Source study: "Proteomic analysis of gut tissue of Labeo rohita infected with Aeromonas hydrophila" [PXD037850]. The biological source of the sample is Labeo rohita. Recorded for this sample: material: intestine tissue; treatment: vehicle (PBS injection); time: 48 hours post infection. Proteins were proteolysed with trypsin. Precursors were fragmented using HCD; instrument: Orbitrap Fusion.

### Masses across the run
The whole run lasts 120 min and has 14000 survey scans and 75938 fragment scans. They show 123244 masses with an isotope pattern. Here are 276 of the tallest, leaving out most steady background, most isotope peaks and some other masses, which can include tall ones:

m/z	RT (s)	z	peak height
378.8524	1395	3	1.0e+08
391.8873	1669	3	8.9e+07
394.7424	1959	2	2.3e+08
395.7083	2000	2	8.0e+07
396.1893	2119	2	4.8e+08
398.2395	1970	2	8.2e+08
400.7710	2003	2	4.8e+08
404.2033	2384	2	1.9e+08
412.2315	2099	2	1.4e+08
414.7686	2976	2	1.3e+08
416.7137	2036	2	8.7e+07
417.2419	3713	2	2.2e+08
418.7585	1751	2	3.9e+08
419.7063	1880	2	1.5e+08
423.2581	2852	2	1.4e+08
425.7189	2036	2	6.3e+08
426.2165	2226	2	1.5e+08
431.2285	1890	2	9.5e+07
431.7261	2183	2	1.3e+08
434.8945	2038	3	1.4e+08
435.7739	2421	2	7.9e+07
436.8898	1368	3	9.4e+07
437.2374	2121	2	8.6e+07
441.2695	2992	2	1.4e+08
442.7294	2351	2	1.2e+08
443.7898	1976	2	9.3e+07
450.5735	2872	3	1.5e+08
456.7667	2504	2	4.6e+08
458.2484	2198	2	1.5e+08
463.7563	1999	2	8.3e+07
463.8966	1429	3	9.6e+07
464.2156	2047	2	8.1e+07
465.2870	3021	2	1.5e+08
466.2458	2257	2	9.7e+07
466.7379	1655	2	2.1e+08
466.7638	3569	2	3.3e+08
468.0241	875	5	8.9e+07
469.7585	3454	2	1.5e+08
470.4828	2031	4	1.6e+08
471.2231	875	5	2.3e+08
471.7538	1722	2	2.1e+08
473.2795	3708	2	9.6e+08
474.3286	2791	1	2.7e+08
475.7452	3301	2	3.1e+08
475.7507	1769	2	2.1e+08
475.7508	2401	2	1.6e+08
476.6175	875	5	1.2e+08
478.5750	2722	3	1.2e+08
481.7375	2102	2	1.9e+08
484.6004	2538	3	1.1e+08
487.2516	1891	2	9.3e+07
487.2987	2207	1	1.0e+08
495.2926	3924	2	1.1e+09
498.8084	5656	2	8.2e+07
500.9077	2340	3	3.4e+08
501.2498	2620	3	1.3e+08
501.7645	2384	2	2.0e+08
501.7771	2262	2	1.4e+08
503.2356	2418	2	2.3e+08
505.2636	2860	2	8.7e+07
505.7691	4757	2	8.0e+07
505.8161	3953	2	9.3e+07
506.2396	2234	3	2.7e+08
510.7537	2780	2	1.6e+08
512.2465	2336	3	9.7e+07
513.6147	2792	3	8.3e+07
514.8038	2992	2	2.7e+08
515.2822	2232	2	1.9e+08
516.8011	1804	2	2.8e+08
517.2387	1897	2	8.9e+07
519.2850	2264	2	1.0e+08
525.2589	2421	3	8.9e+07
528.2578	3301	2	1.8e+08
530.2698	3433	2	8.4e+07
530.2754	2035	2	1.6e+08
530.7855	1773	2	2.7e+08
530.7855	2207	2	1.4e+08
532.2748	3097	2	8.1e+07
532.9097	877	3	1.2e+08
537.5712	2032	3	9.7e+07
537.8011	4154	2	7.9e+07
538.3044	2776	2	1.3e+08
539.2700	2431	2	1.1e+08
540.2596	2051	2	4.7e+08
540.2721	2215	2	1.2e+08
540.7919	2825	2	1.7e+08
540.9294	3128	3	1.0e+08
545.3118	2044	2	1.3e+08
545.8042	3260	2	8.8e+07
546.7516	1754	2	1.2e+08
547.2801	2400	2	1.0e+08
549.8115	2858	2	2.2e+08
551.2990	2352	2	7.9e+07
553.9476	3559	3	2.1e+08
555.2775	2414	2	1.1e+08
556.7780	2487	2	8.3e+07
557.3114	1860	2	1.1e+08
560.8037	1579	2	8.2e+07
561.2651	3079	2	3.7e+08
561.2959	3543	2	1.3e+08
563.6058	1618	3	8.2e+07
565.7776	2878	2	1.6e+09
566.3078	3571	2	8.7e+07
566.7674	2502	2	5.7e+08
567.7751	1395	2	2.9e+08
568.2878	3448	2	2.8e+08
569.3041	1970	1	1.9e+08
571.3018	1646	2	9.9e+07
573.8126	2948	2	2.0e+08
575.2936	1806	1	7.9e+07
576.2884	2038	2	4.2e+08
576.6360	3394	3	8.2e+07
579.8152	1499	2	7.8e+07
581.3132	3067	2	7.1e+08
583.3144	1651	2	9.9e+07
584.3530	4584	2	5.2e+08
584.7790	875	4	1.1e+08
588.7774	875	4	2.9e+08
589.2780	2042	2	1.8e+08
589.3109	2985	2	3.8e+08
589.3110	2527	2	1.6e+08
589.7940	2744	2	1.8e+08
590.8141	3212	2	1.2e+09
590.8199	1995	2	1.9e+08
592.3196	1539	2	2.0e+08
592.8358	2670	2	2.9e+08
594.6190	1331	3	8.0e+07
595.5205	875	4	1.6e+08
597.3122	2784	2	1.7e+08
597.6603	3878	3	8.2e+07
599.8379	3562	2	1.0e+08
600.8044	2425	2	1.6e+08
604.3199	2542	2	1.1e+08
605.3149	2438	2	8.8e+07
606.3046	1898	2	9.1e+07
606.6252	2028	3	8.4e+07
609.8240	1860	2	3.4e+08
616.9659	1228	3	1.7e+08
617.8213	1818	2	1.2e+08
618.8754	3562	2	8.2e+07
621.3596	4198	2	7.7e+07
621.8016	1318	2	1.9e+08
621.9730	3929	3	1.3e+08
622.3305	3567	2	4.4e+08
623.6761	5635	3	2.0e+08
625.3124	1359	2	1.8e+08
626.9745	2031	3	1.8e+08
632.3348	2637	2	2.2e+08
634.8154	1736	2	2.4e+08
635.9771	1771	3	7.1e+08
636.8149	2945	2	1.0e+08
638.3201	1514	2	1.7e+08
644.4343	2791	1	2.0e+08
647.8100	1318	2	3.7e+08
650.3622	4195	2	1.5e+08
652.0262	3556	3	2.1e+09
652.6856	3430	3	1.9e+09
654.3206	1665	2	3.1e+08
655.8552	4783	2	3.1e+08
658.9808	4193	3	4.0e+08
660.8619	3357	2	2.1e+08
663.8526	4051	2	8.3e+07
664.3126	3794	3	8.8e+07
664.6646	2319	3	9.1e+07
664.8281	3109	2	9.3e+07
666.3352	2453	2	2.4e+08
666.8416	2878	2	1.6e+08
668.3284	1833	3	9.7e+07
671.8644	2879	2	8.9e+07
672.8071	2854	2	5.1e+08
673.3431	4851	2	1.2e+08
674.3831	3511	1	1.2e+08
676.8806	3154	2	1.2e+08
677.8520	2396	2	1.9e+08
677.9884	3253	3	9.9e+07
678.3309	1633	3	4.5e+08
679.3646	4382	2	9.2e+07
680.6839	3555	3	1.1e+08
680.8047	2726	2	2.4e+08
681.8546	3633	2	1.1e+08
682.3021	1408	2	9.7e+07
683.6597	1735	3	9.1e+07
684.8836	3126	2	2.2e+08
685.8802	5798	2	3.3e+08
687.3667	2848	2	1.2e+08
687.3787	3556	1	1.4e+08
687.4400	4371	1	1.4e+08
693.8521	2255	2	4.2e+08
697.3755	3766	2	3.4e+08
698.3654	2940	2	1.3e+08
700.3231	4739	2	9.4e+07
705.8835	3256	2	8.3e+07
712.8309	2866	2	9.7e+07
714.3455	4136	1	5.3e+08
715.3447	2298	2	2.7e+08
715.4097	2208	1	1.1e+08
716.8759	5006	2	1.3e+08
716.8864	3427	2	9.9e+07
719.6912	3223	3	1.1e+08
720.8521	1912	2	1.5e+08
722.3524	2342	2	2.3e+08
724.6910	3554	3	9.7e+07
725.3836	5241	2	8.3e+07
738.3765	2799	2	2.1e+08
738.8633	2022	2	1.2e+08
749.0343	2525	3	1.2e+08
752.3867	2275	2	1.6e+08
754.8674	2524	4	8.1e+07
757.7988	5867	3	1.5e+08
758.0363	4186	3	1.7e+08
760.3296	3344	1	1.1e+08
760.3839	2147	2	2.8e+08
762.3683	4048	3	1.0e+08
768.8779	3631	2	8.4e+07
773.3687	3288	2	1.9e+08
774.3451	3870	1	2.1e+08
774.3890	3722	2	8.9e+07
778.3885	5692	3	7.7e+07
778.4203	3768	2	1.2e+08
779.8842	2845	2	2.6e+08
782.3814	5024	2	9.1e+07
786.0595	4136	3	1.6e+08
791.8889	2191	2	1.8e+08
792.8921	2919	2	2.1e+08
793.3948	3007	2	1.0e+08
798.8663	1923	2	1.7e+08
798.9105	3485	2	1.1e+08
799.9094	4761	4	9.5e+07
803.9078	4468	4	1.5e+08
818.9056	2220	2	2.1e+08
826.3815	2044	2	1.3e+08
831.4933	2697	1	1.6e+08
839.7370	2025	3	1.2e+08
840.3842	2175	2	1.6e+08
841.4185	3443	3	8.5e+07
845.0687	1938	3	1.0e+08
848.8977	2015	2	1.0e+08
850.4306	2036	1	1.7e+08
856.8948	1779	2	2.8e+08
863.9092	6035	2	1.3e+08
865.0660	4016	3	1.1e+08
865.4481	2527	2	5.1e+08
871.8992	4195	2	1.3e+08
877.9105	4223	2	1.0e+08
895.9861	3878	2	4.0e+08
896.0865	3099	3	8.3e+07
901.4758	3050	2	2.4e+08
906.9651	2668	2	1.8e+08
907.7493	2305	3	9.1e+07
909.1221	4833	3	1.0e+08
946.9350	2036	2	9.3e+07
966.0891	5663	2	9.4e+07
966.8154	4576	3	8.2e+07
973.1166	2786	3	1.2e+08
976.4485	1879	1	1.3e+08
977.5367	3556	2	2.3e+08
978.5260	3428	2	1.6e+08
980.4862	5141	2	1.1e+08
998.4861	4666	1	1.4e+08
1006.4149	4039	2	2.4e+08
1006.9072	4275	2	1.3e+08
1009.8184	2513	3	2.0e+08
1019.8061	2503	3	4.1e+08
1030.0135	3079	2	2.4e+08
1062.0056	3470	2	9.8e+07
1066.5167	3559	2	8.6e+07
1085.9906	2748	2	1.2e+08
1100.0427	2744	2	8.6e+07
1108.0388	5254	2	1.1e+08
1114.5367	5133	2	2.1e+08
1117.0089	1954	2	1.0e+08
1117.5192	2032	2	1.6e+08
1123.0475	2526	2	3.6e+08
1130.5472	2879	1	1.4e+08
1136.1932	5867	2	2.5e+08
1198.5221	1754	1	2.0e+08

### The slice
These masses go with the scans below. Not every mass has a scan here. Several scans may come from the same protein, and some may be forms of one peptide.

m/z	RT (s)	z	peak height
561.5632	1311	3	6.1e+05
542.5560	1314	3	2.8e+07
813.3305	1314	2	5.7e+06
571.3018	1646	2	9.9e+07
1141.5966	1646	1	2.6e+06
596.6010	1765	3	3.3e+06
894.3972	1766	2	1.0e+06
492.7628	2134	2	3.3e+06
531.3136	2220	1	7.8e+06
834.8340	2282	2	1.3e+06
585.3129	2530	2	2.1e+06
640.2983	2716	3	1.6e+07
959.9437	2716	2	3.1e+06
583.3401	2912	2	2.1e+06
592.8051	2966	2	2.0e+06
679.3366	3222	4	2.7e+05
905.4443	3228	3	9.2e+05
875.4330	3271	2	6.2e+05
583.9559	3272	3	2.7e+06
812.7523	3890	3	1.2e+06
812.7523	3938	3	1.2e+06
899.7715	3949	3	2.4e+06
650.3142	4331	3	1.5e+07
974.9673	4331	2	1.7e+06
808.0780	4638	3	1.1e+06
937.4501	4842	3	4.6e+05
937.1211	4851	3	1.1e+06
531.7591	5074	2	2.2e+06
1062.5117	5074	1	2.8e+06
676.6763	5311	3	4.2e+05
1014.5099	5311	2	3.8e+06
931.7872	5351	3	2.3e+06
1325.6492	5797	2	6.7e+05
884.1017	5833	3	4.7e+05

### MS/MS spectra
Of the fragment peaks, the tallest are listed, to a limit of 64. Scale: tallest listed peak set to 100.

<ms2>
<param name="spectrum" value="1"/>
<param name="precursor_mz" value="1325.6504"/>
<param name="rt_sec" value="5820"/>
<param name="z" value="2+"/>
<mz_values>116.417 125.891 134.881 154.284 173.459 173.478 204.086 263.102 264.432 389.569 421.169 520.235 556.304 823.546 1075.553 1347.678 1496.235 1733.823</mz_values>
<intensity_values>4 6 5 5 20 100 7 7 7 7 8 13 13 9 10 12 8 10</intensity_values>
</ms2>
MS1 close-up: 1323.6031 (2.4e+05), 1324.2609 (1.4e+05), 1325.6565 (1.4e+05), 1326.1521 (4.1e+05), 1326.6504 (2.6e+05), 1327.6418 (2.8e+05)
Likeliest peptide: SADFVVEAVGDDVGTLGFSVEGPSPAK, probability 60%; none of these, probability 40%
Assignments: b4 = 421.169; b5 = 520.235; y6 = 556.304; y11 = 1075.553

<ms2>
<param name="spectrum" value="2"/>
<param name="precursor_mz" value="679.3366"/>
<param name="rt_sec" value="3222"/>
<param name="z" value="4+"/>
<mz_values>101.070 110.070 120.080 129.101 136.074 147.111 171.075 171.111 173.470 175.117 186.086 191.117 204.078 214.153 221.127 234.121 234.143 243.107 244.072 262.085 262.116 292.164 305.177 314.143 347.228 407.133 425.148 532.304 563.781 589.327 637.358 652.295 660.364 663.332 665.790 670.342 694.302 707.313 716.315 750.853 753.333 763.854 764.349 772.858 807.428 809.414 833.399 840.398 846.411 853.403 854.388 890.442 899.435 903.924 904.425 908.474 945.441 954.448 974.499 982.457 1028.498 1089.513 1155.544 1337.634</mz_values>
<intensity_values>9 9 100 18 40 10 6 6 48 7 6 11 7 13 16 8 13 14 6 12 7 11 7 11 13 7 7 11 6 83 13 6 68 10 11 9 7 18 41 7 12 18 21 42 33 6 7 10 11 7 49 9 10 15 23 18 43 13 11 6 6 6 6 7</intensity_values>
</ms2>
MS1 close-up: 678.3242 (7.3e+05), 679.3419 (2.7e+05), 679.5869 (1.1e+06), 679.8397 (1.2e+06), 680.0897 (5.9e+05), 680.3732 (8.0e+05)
Likeliest peptide: C(cam)TYKPTQEGQHTIYVTFAGGQISK, probability 99%
Assignments: imm(Q) = 101.070; imm(H) = 110.070; imm(F) = 120.080; y1-H2O = 129.101; imm(Y) = 136.074; y1 = 147.111; internal-GQ = 186.086; y2 = 234.143; internal-GGQ = 243.107; b2-H2O = 244.072; b2 = 262.085; internal-YK = 292.164; internal-AGGQ = 314.143; y3 = 347.228; b3-H2O = 407.133; b3 = 425.148; y5 = 532.304; y6 = 589.327; y7 = 660.364; b11²⁺ = 665.790; b12-H2O²⁺ = 707.313; b12²⁺ = 716.315; b13-H2O²⁺ = 763.854; b13-NH3²⁺ = 764.349; b13²⁺ = 772.858; y8 = 807.428; b14²⁺ = 854.388; b15²⁺ = 903.924; b15²⁺ M+1 = 904.425; y9 = 908.474; b16-H2O²⁺ = 945.441; b16²⁺ = 954.448

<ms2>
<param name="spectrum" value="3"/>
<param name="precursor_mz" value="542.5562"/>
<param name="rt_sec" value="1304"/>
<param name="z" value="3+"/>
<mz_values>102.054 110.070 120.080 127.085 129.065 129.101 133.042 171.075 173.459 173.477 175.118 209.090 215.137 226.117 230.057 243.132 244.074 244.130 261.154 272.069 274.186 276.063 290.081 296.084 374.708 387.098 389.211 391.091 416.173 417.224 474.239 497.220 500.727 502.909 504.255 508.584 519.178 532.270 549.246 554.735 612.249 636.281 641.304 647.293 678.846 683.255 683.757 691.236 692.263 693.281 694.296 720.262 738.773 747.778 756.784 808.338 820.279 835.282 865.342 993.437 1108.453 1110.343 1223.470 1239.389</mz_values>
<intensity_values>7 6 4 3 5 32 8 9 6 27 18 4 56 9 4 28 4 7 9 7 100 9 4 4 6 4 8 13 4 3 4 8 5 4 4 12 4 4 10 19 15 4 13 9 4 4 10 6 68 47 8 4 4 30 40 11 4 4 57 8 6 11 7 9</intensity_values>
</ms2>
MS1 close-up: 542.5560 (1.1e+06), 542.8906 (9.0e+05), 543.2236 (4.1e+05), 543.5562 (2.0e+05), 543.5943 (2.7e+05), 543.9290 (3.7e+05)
Likeliest peptide: IEC(cam)DDKGDGSC(cam)DVR, probability 99%
Assignments: imm(E) = 102.054; imm(C(cam)) = 133.042; y1 = 175.118; a2 = 215.137; b2 = 243.132; internal-EC(cam)-H2O = 272.069; y2 = 274.186; internal-C(cam)D = 276.063; internal-EC(cam) = 290.081; y3 = 389.211; internal-C(cam)DD = 391.091; internal-DDKG = 416.173; y9²⁺ = 497.220; y4 = 549.246; y10²⁺ = 554.735; y11²⁺ = 612.249; y5 = 636.281; y12-H2O²⁺ = 683.255; y12-NH3²⁺ = 683.757; y12²⁺ = 692.263; y13-H2O²⁺ = 747.778; y13²⁺ = 756.784; y8 = 865.342; y9 = 993.437; y10 = 1108.453

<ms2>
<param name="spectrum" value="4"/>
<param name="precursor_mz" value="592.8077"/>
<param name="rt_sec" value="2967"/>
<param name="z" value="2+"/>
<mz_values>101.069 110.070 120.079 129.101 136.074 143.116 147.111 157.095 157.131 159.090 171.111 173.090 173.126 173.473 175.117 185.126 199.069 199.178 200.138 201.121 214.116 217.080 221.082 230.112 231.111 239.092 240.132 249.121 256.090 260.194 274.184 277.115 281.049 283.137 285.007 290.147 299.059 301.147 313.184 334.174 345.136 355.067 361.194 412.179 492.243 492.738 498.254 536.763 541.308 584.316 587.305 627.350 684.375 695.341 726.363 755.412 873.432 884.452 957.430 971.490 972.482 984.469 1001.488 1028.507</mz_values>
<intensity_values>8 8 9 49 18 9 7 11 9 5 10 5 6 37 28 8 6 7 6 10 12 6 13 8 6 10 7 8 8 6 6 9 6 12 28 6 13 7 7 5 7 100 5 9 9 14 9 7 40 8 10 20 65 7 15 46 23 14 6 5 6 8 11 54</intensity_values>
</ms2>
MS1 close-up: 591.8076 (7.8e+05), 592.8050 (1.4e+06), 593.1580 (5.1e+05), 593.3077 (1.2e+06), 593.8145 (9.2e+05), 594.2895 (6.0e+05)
Likeliest peptide: (carb)-IGSEAGPQQVR, probability 85%; none of these, probability 15%
Assignments: imm(Q) = 101.069; a1 = 129.101; b1 = 157.095; y1 = 175.117; b2 = 214.116; y2 = 274.184; b3-H2O = 283.137; b3 = 301.147; y6-NH3²⁺ = 334.174; internal-GSEA = 345.136; b4-H2O = 412.179; y5 = 627.350; y6 = 684.375; y7 = 755.412; y8 = 884.452; y9 = 971.490; y10 = 1028.507

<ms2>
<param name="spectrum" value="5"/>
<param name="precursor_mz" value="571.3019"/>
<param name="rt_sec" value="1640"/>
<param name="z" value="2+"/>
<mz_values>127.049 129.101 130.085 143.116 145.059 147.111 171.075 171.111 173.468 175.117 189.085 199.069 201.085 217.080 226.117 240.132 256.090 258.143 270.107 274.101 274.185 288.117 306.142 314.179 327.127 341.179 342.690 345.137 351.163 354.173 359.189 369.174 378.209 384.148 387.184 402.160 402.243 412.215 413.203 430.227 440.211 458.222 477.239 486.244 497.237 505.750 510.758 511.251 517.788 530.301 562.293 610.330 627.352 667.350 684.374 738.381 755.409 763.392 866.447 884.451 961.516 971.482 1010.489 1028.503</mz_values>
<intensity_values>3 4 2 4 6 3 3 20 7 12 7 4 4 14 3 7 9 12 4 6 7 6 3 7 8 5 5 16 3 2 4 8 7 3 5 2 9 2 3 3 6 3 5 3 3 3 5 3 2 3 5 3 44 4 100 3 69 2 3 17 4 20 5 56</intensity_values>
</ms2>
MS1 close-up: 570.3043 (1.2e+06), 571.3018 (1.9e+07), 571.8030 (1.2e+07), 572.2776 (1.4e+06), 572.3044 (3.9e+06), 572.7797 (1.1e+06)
Compared with scan 4, this peptide measures about 43.01 Da lighter. Shared peaks include scan 4's y1, y2, y5, y6, y7, y8, y9 and y10. Shifted by that mass: scan 4's b3 to 258.143.
Likeliest peptide: IGSEAGPQQVR, probability 99%
Assignments: internal-GS-H2O = 127.049; a2 = 143.116; internal-GS = 145.059; b2 = 171.111; y1 = 175.117; internal-SE-CO = 189.085; internal-SE-H2O = 199.069; internal-EA = 201.085; internal-SE = 217.080; internal-PQ = 226.117; b3-H2O = 240.132; internal-GSE-H2O = 256.090; b3 = 258.143; internal-SEA-H2O = 270.107; internal-GSE = 274.101; y2 = 274.185; internal-SEA = 288.117; y5²⁺ = 314.179; y6²⁺ = 342.690; internal-GSEA = 345.137; internal-PQQ = 354.173; a4 = 359.189; b4-H2O = 369.174; y7²⁺ = 378.209; b4 = 387.184; y3 = 402.243; a5 = 430.227; b5-H2O = 440.211; b5 = 458.222; y9-H2O²⁺ = 477.239; y9²⁺ = 486.244; y10-H2O²⁺ = 505.750; y4 = 530.301; p-H2O²⁺ = 562.293; y5-NH3 = 610.330; y5 = 627.352; y6-NH3 = 667.350; y6 = 684.374; y7-NH3 = 738.381; y7 = 755.409; y8-H2O = 866.447; y8 = 884.451; y9 = 971.482; y10-H2O = 1010.489; y10 = 1028.503

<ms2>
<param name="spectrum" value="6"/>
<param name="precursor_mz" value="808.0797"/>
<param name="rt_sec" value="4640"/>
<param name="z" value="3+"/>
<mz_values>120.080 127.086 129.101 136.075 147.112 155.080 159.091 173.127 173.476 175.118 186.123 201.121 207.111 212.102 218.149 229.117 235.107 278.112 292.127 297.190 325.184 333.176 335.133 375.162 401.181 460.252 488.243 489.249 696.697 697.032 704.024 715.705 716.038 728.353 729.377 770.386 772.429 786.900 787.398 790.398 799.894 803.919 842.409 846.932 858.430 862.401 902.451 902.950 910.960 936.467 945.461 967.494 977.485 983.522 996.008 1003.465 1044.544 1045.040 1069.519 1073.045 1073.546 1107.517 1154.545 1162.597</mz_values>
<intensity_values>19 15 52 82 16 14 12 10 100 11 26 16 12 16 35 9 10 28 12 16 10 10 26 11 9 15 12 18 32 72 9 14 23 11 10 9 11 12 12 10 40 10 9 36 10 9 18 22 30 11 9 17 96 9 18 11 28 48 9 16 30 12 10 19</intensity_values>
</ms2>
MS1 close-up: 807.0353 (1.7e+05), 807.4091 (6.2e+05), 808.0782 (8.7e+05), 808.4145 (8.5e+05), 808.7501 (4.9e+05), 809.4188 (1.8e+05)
Likeliest peptide: (carb)-AYGPGLQSSGLSVGKPAEFTVDAK, probability 30%; none of these, probability 70%
Assignments: imm(F) = 120.080; y1-H2O = 129.101; imm(Y) = 136.075; y1 = 147.112; y2-NH3 = 201.121; internal-GPG = 212.102; y2 = 218.149; b2 = 278.112; internal-KPA = 297.190; internal-GPGL = 325.184; y3 = 333.176; b3 = 335.133; internal-YGPG = 375.162; y9²⁺ = 489.249; y21³⁺ = 696.697; y21³⁺ M+1 = 697.032; y22³⁺ = 715.705; y22³⁺ M+1 = 716.038; y17²⁺ = 846.932; y18-NH3²⁺ = 902.451; y18-NH3²⁺ M+1 = 902.950; y18²⁺ = 910.960; b19-H2O²⁺ = 936.467; b19²⁺ = 945.461; y19²⁺ = 967.494; y9 = 977.485; b20²⁺ = 996.008; y21²⁺ = 1044.544; y21²⁺ M+1 = 1045.040; y22²⁺ = 1073.045; y22²⁺ M+1 = 1073.546; y11 = 1162.597

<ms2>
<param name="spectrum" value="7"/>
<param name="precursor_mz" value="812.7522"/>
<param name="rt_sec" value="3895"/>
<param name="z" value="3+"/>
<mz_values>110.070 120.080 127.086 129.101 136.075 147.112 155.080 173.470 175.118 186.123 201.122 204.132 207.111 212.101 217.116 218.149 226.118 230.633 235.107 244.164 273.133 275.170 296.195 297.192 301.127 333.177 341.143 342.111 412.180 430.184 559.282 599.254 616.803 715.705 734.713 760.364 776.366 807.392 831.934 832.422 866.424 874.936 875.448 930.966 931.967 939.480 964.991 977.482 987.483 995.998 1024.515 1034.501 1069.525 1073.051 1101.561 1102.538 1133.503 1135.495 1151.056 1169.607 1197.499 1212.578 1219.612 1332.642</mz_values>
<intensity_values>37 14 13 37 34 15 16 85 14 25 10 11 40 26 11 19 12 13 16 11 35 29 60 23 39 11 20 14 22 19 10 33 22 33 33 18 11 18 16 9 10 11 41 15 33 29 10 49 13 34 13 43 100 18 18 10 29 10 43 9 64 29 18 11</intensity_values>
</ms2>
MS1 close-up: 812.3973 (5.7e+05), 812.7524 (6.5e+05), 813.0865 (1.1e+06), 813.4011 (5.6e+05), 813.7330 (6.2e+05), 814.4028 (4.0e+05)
Likeliest peptide: AYGPGLQSSGLSVGKPAE(cam)FTVDAK, probability 30%; none of these, probability 70%
Assignments: imm(F) = 120.080; y1-H2O = 129.101; imm(Y) = 136.075; y1 = 147.112; y2-NH3 = 201.122; a2 = 207.111; internal-GPG = 212.101; y2 = 218.149; b2 = 235.107; internal-KPA = 297.192; y3 = 333.177; b6 = 559.282; y21³⁺ = 715.705; y22³⁺ = 734.713; y16²⁺ = 831.934; y7 = 866.424; y17²⁺ = 875.448; y18-NH3²⁺ = 930.966; y18²⁺ = 939.480; y20²⁺ = 1024.515; y9 = 1034.501; y21²⁺ = 1073.051; y22²⁺ = 1101.561; y11 = 1219.612

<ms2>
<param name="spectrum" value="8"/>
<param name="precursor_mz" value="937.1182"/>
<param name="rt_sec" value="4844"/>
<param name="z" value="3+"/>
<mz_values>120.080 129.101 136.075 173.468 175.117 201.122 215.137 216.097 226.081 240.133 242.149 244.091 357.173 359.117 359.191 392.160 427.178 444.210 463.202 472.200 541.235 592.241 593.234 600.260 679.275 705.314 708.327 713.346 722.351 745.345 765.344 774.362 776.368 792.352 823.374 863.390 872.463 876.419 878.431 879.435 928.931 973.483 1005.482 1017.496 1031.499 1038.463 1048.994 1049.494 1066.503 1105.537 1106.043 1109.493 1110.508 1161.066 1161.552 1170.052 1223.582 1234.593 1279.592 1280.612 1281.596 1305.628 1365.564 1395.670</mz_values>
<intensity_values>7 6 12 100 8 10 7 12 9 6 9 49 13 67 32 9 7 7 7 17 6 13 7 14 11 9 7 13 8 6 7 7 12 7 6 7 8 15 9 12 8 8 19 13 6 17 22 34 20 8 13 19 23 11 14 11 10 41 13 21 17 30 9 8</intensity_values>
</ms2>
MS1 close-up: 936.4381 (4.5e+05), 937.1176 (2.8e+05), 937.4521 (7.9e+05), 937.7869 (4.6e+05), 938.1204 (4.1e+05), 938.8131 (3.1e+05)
Likeliest peptide: NEDIQLSPFM(ox)AEIAPAPGKDFYPDK, probability 90%
Assignments: imm(F) = 120.080; y1-H2O = 129.101; imm(Y) = 136.075; internal-LS = 201.122; a2 = 216.097; b2-H2O = 226.081; internal-APA = 240.133; internal-IQ = 242.149; b2 = 244.091; internal-DIQ = 357.173; b3 = 359.117; y3 = 359.191; internal-PFM(ox) = 392.160; b4 = 472.200; internal-PFM(ox)AE = 592.241; b5 = 600.260; internal-PGKDFY = 708.327; b6 = 713.346; y18-CH4SO²⁺ = 973.483; y18²⁺ = 1005.482; y19²⁺ = 1048.994; y9-NH3 = 1049.494; y9 = 1066.503; y20²⁺ = 1105.537; y20²⁺ M+1 = 1106.043; y21-NH3²⁺ = 1161.066; y11 = 1234.593; y12 = 1305.628

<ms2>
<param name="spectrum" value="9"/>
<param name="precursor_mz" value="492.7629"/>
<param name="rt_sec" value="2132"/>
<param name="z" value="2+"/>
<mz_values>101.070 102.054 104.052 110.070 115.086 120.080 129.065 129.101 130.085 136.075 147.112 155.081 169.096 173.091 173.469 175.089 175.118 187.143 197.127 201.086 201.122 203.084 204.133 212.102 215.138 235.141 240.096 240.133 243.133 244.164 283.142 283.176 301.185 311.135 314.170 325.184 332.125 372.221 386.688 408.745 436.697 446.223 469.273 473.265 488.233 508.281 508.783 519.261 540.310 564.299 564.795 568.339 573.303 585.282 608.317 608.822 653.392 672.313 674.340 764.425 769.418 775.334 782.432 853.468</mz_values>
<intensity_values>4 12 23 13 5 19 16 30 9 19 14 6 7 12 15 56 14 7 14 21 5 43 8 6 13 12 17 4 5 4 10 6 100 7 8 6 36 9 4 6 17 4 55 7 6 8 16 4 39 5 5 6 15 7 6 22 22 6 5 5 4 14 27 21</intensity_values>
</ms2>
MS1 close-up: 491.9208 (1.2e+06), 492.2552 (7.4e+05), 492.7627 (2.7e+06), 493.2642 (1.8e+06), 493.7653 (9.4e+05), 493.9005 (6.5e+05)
Likeliest peptide: MAEIAPAPGK, probability 99%
Assignments: imm(E) = 102.054; imm(M) = 104.052; y1-H2O = 129.101; y1-NH3 = 130.085; y1 = 147.112; internal-PG = 155.081; internal-AP = 169.096; internal-AE-CO = 173.091; a2 = 175.089; internal-AE = 201.086; b2 = 203.084; y2 = 204.133; internal-EI-CO = 215.138; y5²⁺ = 235.141; internal-APA = 240.133; internal-EI = 243.133; y3-H2O = 283.176; y3 = 301.185; internal-AEI = 314.170; b3 = 332.125; y4 = 372.221; y5 = 469.273; y6 = 540.310; y7 = 653.392; y8-H2O = 764.425; y8 = 782.432; y9 = 853.468

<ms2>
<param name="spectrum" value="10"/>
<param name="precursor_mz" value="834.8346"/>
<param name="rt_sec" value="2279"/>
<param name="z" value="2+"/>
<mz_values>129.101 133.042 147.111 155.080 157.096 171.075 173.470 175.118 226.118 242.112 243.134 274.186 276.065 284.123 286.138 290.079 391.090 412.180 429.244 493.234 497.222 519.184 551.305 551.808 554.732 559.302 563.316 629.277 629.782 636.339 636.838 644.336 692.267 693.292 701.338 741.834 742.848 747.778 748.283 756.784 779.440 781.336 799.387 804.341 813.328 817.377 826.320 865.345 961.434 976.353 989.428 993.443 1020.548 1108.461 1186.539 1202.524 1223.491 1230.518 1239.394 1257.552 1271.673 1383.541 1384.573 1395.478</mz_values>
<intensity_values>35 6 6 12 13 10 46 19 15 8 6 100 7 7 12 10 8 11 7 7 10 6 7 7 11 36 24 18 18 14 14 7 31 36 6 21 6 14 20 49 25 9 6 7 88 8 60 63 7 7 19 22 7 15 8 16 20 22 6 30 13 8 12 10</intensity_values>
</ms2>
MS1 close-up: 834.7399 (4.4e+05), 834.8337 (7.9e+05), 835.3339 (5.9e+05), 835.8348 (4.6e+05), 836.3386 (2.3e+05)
Relative to scan 3, the neutral mass is about 43.01 Da heavier. Recurring here: scan 3's y2, y8, y9, y9²⁺, y10, y10²⁺, y12²⁺ and y13²⁺. Moved by the same mass: that scan's b2 to 286.138.
Likeliest peptide: (carb)-IEC(cam)DDKGDGSC(cam)DVR, probability 80%; none of these, probability 20%
Assignments: a1 = 129.101; imm(C(cam)) = 133.042; b1 = 157.096; y1 = 175.118; y2 = 274.186; internal-C(cam)D = 276.065; b2 = 286.138; internal-EC(cam) = 290.079; internal-C(cam)DD = 391.090; y9²⁺ = 497.222; internal-C(cam)DDK = 519.184; y10²⁺ = 554.732; y12²⁺ = 692.267; y6 = 693.292; b13²⁺ = 747.778; y13-NH3²⁺ = 748.283; y13²⁺ = 756.784; p-NH3²⁺ = 826.320; y8 = 865.345; b8 = 976.353; y9 = 993.443; y10 = 1108.461; y11 = 1223.491; y12 = 1383.541; b12 = 1395.478

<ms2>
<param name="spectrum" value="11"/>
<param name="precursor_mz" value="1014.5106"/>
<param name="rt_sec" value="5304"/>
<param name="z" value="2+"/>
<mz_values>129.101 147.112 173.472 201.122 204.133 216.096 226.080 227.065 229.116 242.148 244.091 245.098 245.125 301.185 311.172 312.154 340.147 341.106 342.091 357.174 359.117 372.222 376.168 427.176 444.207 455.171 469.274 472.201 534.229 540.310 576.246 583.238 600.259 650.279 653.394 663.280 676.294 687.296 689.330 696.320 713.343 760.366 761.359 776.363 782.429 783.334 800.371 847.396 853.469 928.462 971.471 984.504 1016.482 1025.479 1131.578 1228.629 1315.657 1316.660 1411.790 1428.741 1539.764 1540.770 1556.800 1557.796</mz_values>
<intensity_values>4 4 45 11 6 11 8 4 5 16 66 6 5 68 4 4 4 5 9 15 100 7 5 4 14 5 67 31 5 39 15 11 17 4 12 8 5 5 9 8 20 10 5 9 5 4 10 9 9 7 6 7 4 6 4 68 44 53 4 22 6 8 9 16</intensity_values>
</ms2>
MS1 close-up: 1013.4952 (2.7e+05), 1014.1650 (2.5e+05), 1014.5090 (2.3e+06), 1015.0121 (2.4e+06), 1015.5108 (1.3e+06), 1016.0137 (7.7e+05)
Compared with scan 9, this peptide measures about 1043.50 Da heavier. The peaks in common include that scan's y2, y3, y4, y5, y6, y7, y8 and y9.
Likeliest peptide: NEDIQLSPFMAEIAPAPGK, probability 99%
Assignments: y1-H2O = 129.101; y1 = 147.112; internal-LS = 201.122; y2 = 204.133; a2 = 216.096; b2-H2O = 226.080; b2-NH3 = 227.065; internal-DI = 229.116; internal-IQ = 242.148; b2 = 244.091; internal-PF = 245.125; y3 = 301.185; b3-H2O = 341.106; b3-NH3 = 342.091; internal-DIQ = 357.174; b3 = 359.117; y4 = 372.222; internal-PFM = 376.168; a4 = 444.207; b4-NH3 = 455.171; y5 = 469.274; b4 = 472.201; y6 = 540.310; internal-PFMAE = 576.246; b5 = 600.259; y7 = 653.394; internal-PFMAEI = 689.330; b6-NH3 = 696.320; b6 = 713.343; y8 = 782.429; b7 = 800.371; y9 = 853.469; y10 = 984.504; y11 = 1131.578; y12 = 1228.629; y13 = 1315.657; y13 M+1 = 1316.660; y14 = 1428.741; y15-NH3 = 1539.764; y15-NH3 M+1 = 1540.770; y15 = 1556.800; y15 M+1 = 1557.796

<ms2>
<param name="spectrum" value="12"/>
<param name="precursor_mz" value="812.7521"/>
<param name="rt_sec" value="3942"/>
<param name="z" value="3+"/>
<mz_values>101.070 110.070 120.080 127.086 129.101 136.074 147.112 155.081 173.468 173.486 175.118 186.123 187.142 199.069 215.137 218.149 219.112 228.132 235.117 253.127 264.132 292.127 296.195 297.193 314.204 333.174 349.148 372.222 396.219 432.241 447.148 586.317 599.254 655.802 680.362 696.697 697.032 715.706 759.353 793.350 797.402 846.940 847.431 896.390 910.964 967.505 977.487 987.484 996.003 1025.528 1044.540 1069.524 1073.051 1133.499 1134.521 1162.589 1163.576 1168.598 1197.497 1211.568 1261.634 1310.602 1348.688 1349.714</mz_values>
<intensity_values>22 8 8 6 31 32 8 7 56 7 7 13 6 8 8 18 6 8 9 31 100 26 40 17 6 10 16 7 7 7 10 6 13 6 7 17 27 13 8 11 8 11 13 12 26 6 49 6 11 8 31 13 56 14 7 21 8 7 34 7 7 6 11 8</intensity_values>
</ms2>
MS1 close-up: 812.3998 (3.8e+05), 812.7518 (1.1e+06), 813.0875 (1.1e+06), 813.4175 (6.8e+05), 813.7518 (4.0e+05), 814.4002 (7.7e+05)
Likeliest peptide: (cam)-AYGPGLQSSGLSVGKPAEFTVDAK, probability 60%; none of these, probability 40%
Assignments: a1 = 101.070; imm(F) = 120.080; internal-GP-CO = 127.086; y1-H2O = 129.101; imm(Y) = 136.074; y1 = 147.112; internal-GP = 155.081; internal-GK = 186.123; y2 = 218.149; a2 = 264.132; b2 = 292.127; y3 = 333.174; b3 = 349.148; internal-SVGK = 372.222; internal-PGLQ = 396.219; y4 = 432.241; y6 = 680.362; y21³⁺ = 696.697; y21³⁺ M+1 = 697.032; y22³⁺ = 715.706; y17²⁺ = 846.940; y18²⁺ = 910.964; y19²⁺ = 967.505; y9 = 977.487; y20²⁺ = 996.003; y21²⁺ = 1044.540; y22²⁺ = 1073.051; y11 = 1162.589; y13 = 1348.688

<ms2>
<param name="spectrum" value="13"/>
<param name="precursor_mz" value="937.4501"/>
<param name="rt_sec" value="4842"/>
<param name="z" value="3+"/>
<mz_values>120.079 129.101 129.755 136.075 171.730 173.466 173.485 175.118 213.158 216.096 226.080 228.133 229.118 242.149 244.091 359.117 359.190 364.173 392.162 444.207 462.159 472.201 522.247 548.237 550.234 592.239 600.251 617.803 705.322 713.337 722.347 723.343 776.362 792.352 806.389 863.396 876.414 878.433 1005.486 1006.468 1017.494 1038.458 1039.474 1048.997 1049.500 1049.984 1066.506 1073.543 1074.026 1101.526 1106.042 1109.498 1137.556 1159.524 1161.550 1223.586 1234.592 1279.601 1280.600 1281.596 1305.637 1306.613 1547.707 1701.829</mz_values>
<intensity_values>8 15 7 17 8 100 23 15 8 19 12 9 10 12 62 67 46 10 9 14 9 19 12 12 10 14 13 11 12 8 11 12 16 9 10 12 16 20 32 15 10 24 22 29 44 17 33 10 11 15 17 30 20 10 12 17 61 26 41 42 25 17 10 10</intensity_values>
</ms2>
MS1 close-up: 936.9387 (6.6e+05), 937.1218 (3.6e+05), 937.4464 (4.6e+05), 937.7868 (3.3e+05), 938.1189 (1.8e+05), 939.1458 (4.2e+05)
Likeliest peptide: NEDIQLSPFM(ox)AEIAPAPGKDFYPDK with an M+1 precursor, probability 70%; NEDIQLSP(ox)FMAEIAPAPGKDFYPDK with an M+1 precursor, probability 25%
Assignments for the leading candidate: imm(F) = 120.079; y1-H2O = 129.101; imm(Y) = 136.075; a2 = 216.096; b2-H2O = 226.080; internal-DI = 229.118; internal-IQ = 242.149; b2 = 244.091; b3 = 359.117; y3 = 359.190; internal-PFM(ox) = 392.162; a4 = 444.207; b4 = 472.201; y4 = 522.247; internal-PFM(ox)AE = 592.239; b5 = 600.251; y11²⁺ = 617.803; internal-PFM(ox)AEI = 705.322; b6 = 713.337; y18²⁺ = 1005.486; y19²⁺ = 1048.997; y9-NH3 = 1049.500; y9 = 1066.506; y10 = 1137.556; y11 = 1234.592; y12 = 1305.637; y16-CH4SO = 1701.829

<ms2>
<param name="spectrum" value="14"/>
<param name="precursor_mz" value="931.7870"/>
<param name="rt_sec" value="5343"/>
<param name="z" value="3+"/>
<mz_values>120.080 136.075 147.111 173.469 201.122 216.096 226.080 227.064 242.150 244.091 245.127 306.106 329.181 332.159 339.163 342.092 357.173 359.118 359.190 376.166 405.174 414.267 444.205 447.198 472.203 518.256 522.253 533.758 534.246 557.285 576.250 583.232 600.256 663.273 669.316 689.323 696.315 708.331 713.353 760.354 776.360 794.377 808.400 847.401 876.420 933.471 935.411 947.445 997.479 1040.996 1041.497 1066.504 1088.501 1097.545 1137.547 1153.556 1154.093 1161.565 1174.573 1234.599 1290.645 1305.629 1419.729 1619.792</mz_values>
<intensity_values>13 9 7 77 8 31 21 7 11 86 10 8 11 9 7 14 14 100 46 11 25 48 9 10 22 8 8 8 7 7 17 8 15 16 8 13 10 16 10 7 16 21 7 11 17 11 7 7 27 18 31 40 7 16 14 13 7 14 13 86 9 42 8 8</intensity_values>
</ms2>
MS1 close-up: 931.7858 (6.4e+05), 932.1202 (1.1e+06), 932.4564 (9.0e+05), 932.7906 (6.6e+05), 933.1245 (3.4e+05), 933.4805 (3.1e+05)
Compared with scan 8, this peptide measures about 15.99 Da lighter. The peaks in common include scan 8's b2, b3, b4, b5, y3, y9, y11 and y12. Shifted by that mass, divided by the ion's charge: scan 8's y18²⁺ to 997.479, y19²⁺ to 1040.996, y20²⁺ to 1097.545.
Likeliest peptide: NEDIQLSPFMAEIAPAPGKDFYPDK, probability 99%
Assignments: imm(F) = 120.080; imm(Y) = 136.075; y1 = 147.111; internal-LS = 201.122; a2 = 216.096; b2-H2O = 226.080; b2-NH3 = 227.064; internal-IQ = 242.150; b2 = 244.091; internal-PF = 245.127; internal-QLS = 329.181; internal-SPF = 332.159; b3-NH3 = 342.092; internal-DIQ = 357.173; b3 = 359.118; y3 = 359.190; internal-PFM = 376.166; a4 = 444.205; b4 = 472.203; y4 = 522.253; y9²⁺ = 533.758; b5-NH3 = 583.232; b5 = 600.256; y5 = 669.316; internal-PFMAEI = 689.323; b6-NH3 = 696.315; internal-PGKDFY = 708.331; y18²⁺ = 997.479; y19²⁺ = 1040.996; y19²⁺ M+1 = 1041.497; y9 = 1066.504; y20²⁺ = 1097.545; y10 = 1137.547; y21²⁺ = 1161.565; y11 = 1234.599; y12 = 1305.629

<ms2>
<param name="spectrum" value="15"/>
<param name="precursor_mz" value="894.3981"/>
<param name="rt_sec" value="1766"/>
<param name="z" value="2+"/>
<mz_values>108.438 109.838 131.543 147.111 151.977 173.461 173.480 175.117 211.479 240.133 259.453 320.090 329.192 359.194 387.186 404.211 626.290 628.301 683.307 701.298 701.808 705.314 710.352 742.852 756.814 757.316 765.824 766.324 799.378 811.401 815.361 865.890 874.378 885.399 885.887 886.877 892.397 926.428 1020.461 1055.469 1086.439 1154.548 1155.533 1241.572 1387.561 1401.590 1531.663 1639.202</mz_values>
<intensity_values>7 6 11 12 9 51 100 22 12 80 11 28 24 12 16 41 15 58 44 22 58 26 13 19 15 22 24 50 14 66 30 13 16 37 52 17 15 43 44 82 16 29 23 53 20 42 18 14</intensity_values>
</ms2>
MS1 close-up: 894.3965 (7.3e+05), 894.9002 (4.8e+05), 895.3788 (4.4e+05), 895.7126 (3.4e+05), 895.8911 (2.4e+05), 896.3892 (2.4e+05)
Likeliest peptide: GTVEC(cam)SVEDKGNSSYR, probability 99%
Assignments: y1 = 175.117; b3-H2O = 240.133; b4 = 387.186; y5 = 626.290; y6 = 683.307; y12²⁺ = 701.298; y13-H2O²⁺ = 756.814; y13-NH3²⁺ = 757.316; y13²⁺ = 765.824; y7 = 811.401; y14²⁺ = 815.361; y15²⁺ = 865.890; p-H2O²⁺ = 885.399; p-NH3²⁺ = 885.887; y8 = 926.428; y9 = 1055.469; y10 = 1154.548; y11 = 1241.572; y12 = 1401.590

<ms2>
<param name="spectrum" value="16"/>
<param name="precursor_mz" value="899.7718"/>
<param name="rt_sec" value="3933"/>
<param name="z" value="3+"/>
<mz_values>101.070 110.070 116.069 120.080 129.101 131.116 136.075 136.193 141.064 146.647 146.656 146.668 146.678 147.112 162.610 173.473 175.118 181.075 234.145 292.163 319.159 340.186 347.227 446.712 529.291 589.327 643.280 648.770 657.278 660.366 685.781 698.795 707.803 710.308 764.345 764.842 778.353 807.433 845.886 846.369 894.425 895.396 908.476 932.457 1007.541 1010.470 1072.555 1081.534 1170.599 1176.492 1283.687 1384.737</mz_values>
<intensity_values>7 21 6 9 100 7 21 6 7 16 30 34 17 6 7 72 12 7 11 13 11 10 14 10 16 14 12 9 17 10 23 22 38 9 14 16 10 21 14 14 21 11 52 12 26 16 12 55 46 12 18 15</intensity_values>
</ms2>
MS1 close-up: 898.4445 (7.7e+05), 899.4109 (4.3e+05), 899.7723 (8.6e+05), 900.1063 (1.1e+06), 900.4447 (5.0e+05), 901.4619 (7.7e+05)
Compared with scan 2, this peptide measures about 17.02 Da lighter. Shared peaks include that scan's y1, y2, y3, y6, y7, y8 and y9. Moved by the same mass, divided by the ion's charge: that scan's b11²⁺ to 657.278, b12²⁺ to 707.803, b13²⁺ to 764.345, b14²⁺ to 845.886, b15²⁺ to 895.396.
Likeliest peptide: C(pyrocam)TYKPTQEGQHTIYVTFAGGQISK, probability 70%; none of these, probability 30%
Assignments: imm(Q) = 101.070; imm(H) = 110.070; imm(F) = 120.080; y1-H2O = 129.101; imm(Y) = 136.075; y1 = 147.112; y2 = 234.145; internal-YK = 292.163; y3 = 347.227; y6 = 589.327; b11-NH3²⁺ = 648.770; b11²⁺ = 657.278; y7 = 660.366; b12-H2O²⁺ = 698.795; b12²⁺ = 707.803; b13²⁺ = 764.345; b13²⁺ M+1 = 764.842; y8 = 807.433; b14²⁺ = 845.886; b15²⁺ = 895.396; y9 = 908.476; y10 = 1007.541; b17-H2O²⁺ = 1010.470; y20²⁺ = 1081.534; y11 = 1170.599; b10 = 1176.492; y12 = 1283.687; y13 = 1384.737

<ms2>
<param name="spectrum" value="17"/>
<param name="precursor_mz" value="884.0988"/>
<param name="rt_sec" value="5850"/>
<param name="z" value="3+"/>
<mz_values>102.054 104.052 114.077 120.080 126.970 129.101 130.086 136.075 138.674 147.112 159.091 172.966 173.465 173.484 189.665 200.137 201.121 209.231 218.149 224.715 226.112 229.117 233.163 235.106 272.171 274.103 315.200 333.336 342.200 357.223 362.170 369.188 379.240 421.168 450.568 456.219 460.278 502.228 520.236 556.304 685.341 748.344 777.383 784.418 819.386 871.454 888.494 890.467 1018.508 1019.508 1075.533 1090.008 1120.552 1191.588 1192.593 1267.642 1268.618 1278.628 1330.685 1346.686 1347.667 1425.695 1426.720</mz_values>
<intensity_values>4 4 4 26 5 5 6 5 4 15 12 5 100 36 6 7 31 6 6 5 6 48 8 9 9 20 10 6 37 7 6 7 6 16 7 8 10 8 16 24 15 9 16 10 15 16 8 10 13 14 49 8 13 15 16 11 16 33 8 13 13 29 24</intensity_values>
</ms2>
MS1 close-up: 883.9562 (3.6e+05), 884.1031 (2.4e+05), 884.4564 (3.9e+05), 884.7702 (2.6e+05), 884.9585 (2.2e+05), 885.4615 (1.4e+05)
Likeliest peptide: SADFVVEAVGDDVGTLGFSVEGPSPAK, probability 99%
Assignments: imm(E) = 102.054; imm(F) = 120.080; y1-H2O = 129.101; y1-NH3 = 130.086; y1 = 147.112; y2-H2O = 200.137; y2-NH3 = 201.121; y2 = 218.149; b3 = 274.103; y3 = 315.200; internal-DFV = 362.170; b4 = 421.168; b5-H2O = 502.228; b5 = 520.236; y6 = 556.304; y7 = 685.341; b7 = 748.344; y8 = 784.418; b8 = 819.386; y9 = 871.454; y10 = 1018.508; y10 M+1 = 1019.508; y11 = 1075.533; y14 = 1346.686
Probable co-eluting peptide: DLIFSDSTSELVELAK, 2+, precursor 883.95. Ions: b2 = 229.117; b3 = 342.200; y8 = 888.494; y12 = 1278.628; y13 = 1425.695

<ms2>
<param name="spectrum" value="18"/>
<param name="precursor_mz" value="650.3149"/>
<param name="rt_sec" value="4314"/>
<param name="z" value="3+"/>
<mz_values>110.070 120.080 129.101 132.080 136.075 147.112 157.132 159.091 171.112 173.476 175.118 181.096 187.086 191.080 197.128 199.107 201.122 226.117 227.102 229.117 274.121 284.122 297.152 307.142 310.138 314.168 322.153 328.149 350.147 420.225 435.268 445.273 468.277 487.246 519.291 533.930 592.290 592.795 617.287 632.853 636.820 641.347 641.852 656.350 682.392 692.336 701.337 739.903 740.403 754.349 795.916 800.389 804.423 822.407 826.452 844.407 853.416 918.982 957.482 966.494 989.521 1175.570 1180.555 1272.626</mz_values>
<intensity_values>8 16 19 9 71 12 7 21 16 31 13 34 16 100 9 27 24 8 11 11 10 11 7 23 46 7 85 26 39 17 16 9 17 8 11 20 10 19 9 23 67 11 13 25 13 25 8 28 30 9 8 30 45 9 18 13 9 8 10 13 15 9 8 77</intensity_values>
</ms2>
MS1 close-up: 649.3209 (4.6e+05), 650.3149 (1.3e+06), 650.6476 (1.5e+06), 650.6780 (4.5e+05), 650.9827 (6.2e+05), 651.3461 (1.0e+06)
Likeliest peptide: YWPTEPGEYAVHVLC(cam)K, probability 99%
Assignments: imm(H) = 110.070; y1-H2O = 129.101; imm(Y) = 136.075; y1 = 147.112; imm(W) = 159.091; internal-AV = 171.112; internal-PT-H2O = 181.096; internal-PT = 199.107; internal-EP = 227.102; internal-LC(cam) = 274.121; internal-EPG = 284.122; y2 = 307.142; internal-PTE-H2O = 310.138; a2 = 322.153; internal-PTE = 328.149; b2 = 350.147; y3 = 420.225; y4 = 519.291; y14³⁺ = 533.930; internal-PGEYAV = 617.287; y11²⁺ = 636.820; y5 = 656.350; y12-H2O²⁺ = 692.336; y12²⁺ = 701.337; y14²⁺ = 800.389; y7 = 826.452; y8 = 989.521; y10 = 1175.570; y11 = 1272.626

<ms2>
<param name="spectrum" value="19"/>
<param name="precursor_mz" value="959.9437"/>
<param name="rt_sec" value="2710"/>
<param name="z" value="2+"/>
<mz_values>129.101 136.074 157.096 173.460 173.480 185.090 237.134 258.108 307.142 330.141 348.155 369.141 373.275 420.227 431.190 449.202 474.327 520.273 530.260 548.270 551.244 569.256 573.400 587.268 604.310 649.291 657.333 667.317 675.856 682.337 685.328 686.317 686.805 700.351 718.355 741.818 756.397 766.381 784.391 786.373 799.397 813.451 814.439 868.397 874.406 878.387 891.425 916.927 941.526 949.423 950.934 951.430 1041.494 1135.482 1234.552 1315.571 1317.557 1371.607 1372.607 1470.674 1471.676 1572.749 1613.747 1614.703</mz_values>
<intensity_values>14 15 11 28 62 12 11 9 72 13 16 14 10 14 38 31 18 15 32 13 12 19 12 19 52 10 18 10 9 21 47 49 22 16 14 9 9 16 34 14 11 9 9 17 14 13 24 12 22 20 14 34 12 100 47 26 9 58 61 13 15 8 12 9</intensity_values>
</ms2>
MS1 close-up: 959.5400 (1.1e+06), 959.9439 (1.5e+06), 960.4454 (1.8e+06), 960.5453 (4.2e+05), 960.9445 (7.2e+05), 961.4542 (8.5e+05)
Likeliest peptide: SPYTVHVGEAC(cam)NPSLC(cam)K, probability 99%
Assignments: y1-H2O = 129.101; imm(Y) = 136.074; a2 = 157.096; b2 = 185.090; internal-VH = 237.134; internal-GEA = 258.108; y2 = 307.142; b3-H2O = 330.141; b3 = 348.155; y3 = 420.227; b4-H2O = 431.190; b4 = 449.202; a5 = 520.273; b5-H2O = 530.260; b5 = 548.270; y5 = 604.310; b12-H2O²⁺ = 649.291; a6 = 657.333; b6-H2O = 667.317; b6 = 685.328; y12²⁺ = 686.317; y6-H2O = 700.351; y6 = 718.355; b14-NH3²⁺ = 741.818; a7 = 756.397; b7-H2O = 766.381; b7 = 784.391; y14²⁺ = 786.373; y7 = 878.387; y8 = 949.423; p-H2O²⁺ = 950.934; p-NH3²⁺ = 951.430; b10 = 1041.494; y10 = 1135.482; y11 = 1234.552; b12 = 1315.571; y12 = 1371.607; y12 M+1 = 1372.607; y13 = 1470.674; y13 M+1 = 1471.676

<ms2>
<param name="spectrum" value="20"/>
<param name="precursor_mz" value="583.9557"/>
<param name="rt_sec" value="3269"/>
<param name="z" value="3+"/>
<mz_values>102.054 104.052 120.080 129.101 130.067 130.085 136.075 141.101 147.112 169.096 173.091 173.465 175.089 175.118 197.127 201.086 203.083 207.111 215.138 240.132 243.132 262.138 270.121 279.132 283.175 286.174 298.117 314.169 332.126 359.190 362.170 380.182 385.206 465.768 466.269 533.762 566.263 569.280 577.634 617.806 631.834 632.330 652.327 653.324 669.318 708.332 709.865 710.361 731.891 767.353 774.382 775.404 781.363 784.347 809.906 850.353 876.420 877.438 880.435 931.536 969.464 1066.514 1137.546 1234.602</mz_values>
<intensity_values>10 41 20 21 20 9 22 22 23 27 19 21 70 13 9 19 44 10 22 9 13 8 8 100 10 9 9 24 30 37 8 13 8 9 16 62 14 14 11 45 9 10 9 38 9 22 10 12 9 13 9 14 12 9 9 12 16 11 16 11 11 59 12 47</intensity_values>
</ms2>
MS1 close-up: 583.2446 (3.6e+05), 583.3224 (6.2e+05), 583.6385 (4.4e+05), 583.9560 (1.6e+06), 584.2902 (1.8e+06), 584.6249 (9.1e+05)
Relative to scan 9, this peptide measures about 765.33 Da heavier. Shared peaks include scan 9's b2, b3 and y1. Moved by the same mass, divided by the ion's charge: that scan's y2 to 969.464 (y8 here), y3 to 1066.514 (y9 here), y4 to 1137.546 (y10 here), y5 to 1234.602 (y11 here), y5²⁺ to 617.806 (y11²⁺ here).
Likeliest peptide: MAEIAPAPGKDFYPDK, probability 99%
Assignments: imm(E) = 102.054; imm(M) = 104.052; imm(F) = 120.080; y1-H2O = 129.101; y1-NH3 = 130.085; imm(Y) = 136.075; internal-AP-CO = 141.101; y1 = 147.112; internal-AP = 169.096; internal-AE-CO = 173.091; a2 = 175.089; internal-AE = 201.086; b2 = 203.083; internal-EI-CO = 215.138; internal-APA = 240.132; internal-EI = 243.132; y2 = 262.138; internal-PGK = 283.175; internal-AEI = 314.169; b3 = 332.126; y3 = 359.190; internal-AEIA = 385.206; y9²⁺ = 533.762; y10²⁺ = 569.280; y11²⁺ = 617.806; y12²⁺ = 653.324; y5 = 669.318; internal-PGKDFY = 708.332; y13²⁺ = 709.865; y13²⁺ M+1 = 710.361; y14²⁺ = 774.382; y6 = 784.347; y15²⁺ = 809.906; y8 = 969.464; y9 = 1066.514; y10 = 1137.546; y11 = 1234.602

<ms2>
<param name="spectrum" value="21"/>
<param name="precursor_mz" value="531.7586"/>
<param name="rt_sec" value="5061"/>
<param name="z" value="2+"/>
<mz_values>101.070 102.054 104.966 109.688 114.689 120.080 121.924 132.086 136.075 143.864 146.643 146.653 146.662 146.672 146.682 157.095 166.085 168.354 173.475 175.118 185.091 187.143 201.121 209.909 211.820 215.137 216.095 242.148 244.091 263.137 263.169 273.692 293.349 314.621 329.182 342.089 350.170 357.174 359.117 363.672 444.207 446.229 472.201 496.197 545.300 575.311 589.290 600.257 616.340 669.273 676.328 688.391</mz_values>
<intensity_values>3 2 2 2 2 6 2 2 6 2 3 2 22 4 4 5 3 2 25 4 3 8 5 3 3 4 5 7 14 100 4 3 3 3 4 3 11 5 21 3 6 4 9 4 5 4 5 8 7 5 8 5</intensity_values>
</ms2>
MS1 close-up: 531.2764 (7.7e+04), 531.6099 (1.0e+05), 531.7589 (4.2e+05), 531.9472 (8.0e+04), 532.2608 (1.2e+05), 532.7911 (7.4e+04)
Relative to scan 11, this peptide measures about 965.50 Da lighter. Shared peaks include scan 11's b2, b3, b4 and b5.
Likeliest peptide: NEDIQLSPF, probability 99%
Assignments: imm(Q) = 101.070; imm(E) = 102.054; imm(F) = 120.080; internal-SP-CO = 157.095; y1 = 166.085; internal-SP = 185.091; internal-LS = 201.121; a2 = 216.095; internal-IQ = 242.148; b2 = 244.091; y2 = 263.137; internal-QLS = 329.182; b3-NH3 = 342.089; y3 = 350.170; internal-DIQ = 357.174; b3 = 359.117; a4 = 444.207; b4 = 472.201; b5 = 600.257

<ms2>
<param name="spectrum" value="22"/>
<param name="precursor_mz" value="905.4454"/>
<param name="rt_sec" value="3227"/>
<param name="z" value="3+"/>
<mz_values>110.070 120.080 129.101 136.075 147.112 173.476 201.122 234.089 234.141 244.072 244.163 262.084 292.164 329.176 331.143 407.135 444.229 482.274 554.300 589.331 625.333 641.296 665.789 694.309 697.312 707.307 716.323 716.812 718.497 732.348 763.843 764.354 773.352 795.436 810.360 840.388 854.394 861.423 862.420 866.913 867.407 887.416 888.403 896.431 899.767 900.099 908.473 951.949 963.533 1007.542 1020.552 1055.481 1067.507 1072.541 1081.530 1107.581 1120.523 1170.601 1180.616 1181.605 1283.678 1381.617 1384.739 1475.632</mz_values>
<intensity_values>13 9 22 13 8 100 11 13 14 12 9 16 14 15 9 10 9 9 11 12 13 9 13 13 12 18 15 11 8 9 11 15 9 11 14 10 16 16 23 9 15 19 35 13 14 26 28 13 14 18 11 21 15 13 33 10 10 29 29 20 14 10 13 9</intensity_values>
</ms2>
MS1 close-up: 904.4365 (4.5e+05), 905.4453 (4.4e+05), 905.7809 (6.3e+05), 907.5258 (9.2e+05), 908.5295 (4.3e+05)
The same neutral mass as scan 2, at another charge and at about the same time. Shared peaks include that scan's b2, b11²⁺, b12²⁺, b14²⁺, y1, y2, y6 and y9.
Likeliest peptide: C(cam)TYKPTQEGQHTIYVTFAGGQISK, probability 90%
Assignments: imm(H) = 110.070; imm(F) = 120.080; y1-H2O = 129.101; imm(Y) = 136.075; y1 = 147.112; a2 = 234.089; y2 = 234.141; b2-H2O = 244.072; b2 = 262.084; internal-QIS = 329.176; b3-H2O = 407.135; y6 = 589.331; b11²⁺ = 665.789; b12-H2O²⁺ = 707.307; b12²⁺ = 716.323; b13-H2O²⁺ = 763.843; b13-NH3²⁺ = 764.354; b14²⁺ = 854.394; p-NH3³⁺ = 899.767; p-NH3³⁺ M+1 = 900.099; y9 = 908.473; y10 = 1007.542; y20-H2O²⁺ = 1072.541; y20²⁺ = 1081.530; b20²⁺ = 1120.523; y11 = 1170.601; y12 = 1283.678; y13 = 1384.739

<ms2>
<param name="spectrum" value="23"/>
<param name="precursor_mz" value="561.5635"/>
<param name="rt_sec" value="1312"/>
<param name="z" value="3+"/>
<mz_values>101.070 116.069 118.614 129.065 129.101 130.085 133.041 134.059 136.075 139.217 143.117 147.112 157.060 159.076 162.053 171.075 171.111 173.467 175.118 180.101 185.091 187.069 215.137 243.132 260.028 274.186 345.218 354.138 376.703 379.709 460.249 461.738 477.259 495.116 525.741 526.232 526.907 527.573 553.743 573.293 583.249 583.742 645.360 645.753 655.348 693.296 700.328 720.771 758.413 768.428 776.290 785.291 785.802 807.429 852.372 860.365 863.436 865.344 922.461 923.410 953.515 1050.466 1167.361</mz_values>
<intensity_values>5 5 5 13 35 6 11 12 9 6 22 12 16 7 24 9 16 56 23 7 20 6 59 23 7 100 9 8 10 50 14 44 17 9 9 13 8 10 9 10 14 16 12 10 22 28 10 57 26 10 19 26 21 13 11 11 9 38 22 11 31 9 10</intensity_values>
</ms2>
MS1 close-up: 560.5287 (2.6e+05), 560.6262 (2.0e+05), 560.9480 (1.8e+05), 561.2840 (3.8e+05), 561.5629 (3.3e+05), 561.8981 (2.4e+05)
Against scan 3, the neutral mass is about 57.02 Da heavier. Shared peaks include scan 3's b2, y1, y2 and y8. Moved by the same mass, divided by the ion's charge: scan 3's y5 to 693.296 (y6 here), y9 to 1050.466, y9²⁺ to 525.741, y10²⁺ to 583.249, y12²⁺ to 720.771.
Likeliest peptide: IEC(cam)DDK(cam)GDGSC(cam)DVR, probability 55%; IEC(cam)DDKGD(cam)GSC(cam)DVR, probability 10%; IEC(cam)DD(cam)KGDGSC(cam)DVR, probability 5%; none of these, probability 30%
Assignments for the leading candidate: imm(C(cam)) = 133.041; y1 = 175.118; a2 = 215.137; b2 = 243.132; y2 = 274.186; y9²⁺ = 525.741; y10²⁺ = 583.249; y6 = 693.296; y12²⁺ = 720.771; y13-H2O²⁺ = 776.290; y13²⁺ = 785.291; y8 = 865.344; y9 = 1050.466

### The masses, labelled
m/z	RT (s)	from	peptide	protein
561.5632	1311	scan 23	IEC(cam)DDK(cam)GDGSC(cam)DVR (uncertain)	Filamin-A-like isoform X2 (A0A498MUQ8), if the peptide is right
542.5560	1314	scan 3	IEC(cam)DDKGDGSC(cam)DVR	Filamin-A-like isoform X2 (A0A498MUQ8)
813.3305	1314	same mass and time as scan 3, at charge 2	IEC(cam)DDKGDGSC(cam)DVR	Filamin-A-like isoform X2 (A0A498MUQ8)
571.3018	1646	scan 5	IGSEAGPQQVR	Filamin-A-like isoform X2 (A0A498MUQ8)
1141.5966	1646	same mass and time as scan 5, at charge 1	IGSEAGPQQVR	Filamin-A-like isoform X2 (A0A498MUQ8)
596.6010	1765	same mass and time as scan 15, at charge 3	GTVEC(cam)SVEDKGNSSYR	Filamin-A-like isoform X2 (A0A498MUQ8)
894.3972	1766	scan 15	GTVEC(cam)SVEDKGNSSYR	Filamin-A-like isoform X2 (A0A498MUQ8)
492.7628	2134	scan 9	MAEIAPAPGK	Filamin-A-like isoform X2 (A0A498MUQ8)
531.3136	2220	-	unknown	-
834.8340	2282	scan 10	(carb)-IEC(cam)DDKGDGSC(cam)DVR (uncertain)	Filamin-A-like isoform X2 (A0A498MUQ8), if the peptide is right
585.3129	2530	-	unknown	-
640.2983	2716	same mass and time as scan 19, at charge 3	SPYTVHVGEAC(cam)NPSLC(cam)K	Filamin-A-like isoform X2 (A0A498MUQ8)
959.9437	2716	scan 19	SPYTVHVGEAC(cam)NPSLC(cam)K	Filamin-A-like isoform X2 (A0A498MUQ8)
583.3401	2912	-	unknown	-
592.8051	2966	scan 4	(carb)-IGSEAGPQQVR	Filamin-A-like isoform X2 (A0A498MUQ8)
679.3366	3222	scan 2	C(cam)TYKPTQEGQHTIYVTFAGGQISK	Filamin-A-like isoform X2 (A0A498MUQ8)
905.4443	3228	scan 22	C(cam)TYKPTQEGQHTIYVTFAGGQISK	Filamin-A-like isoform X2 (A0A498MUQ8)
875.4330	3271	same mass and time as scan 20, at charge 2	MAEIAPAPGKDFYPDK	Filamin-A-like isoform X2 (A0A498MUQ8)
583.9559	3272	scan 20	MAEIAPAPGKDFYPDK	Filamin-A-like isoform X2 (A0A498MUQ8)
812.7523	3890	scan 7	AYGPGLQSSGLSVGKPAE(cam)FTVDAK (only a guess)	Filamin-A-like isoform X2 (A0A498MUQ8), if the peptide is right
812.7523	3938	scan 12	(cam)-AYGPGLQSSGLSVGKPAEFTVDAK (uncertain)	Filamin-A-like isoform X2 (A0A498MUQ8), if the peptide is right
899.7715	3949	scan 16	C(pyrocam)TYKPTQEGQHTIYVTFAGGQISK (uncertain)	Filamin-A-like isoform X2 (A0A498MUQ8), if the peptide is right
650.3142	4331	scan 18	YWPTEPGEYAVHVLC(cam)K	Filamin-A-like isoform X2 (A0A498MUQ8)
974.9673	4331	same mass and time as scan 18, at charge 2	YWPTEPGEYAVHVLC(cam)K	Filamin-A-like isoform X2 (A0A498MUQ8)
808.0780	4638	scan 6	(carb)-AYGPGLQSSGLSVGKPAEFTVDAK (only a guess)	Filamin-A-like isoform X2 (A0A498MUQ8), if the peptide is right
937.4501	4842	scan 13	NEDIQLSPFM(ox)AEIAPAPGKDFYPDK with an M+1 precursor (site uncertain)	Filamin-A-like isoform X2 (A0A498MUQ8)
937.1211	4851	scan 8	NEDIQLSPFM(ox)AEIAPAPGKDFYPDK	Filamin-A-like isoform X2 (A0A498MUQ8)
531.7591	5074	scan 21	NEDIQLSPF	Filamin-A-like isoform X2 (A0A498MUQ8)
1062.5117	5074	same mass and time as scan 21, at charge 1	NEDIQLSPF	Filamin-A-like isoform X2 (A0A498MUQ8)
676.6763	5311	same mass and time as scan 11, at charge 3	NEDIQLSPFMAEIAPAPGK	Filamin-A-like isoform X2 (A0A498MUQ8)
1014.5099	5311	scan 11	NEDIQLSPFMAEIAPAPGK	Filamin-A-like isoform X2 (A0A498MUQ8)
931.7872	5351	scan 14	NEDIQLSPFMAEIAPAPGKDFYPDK	Filamin-A-like isoform X2 (A0A498MUQ8)
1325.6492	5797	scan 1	SADFVVEAVGDDVGTLGFSVEGPSPAK (uncertain)	Filamin-A-like isoform X2 (A0A498MUQ8), if the peptide is right
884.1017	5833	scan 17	SADFVVEAVGDDVGTLGFSVEGPSPAK	Filamin-A-like isoform X2 (A0A498MUQ8)

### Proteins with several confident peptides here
- Scans 2, 3, 4, 5, 8, 9, 11, 13, 14, 15, 17, 18, 19, 20, 21 and 22: 12 peptides of Filamin-A-like isoform X2 (ROHU_022969, A0A498MUQ8). These scans cover residues 402-458, 545-555 and 569-650 of its 2487 residues. Scans 1, 6, 7, 10, 12, 16 and 23 may belong here too.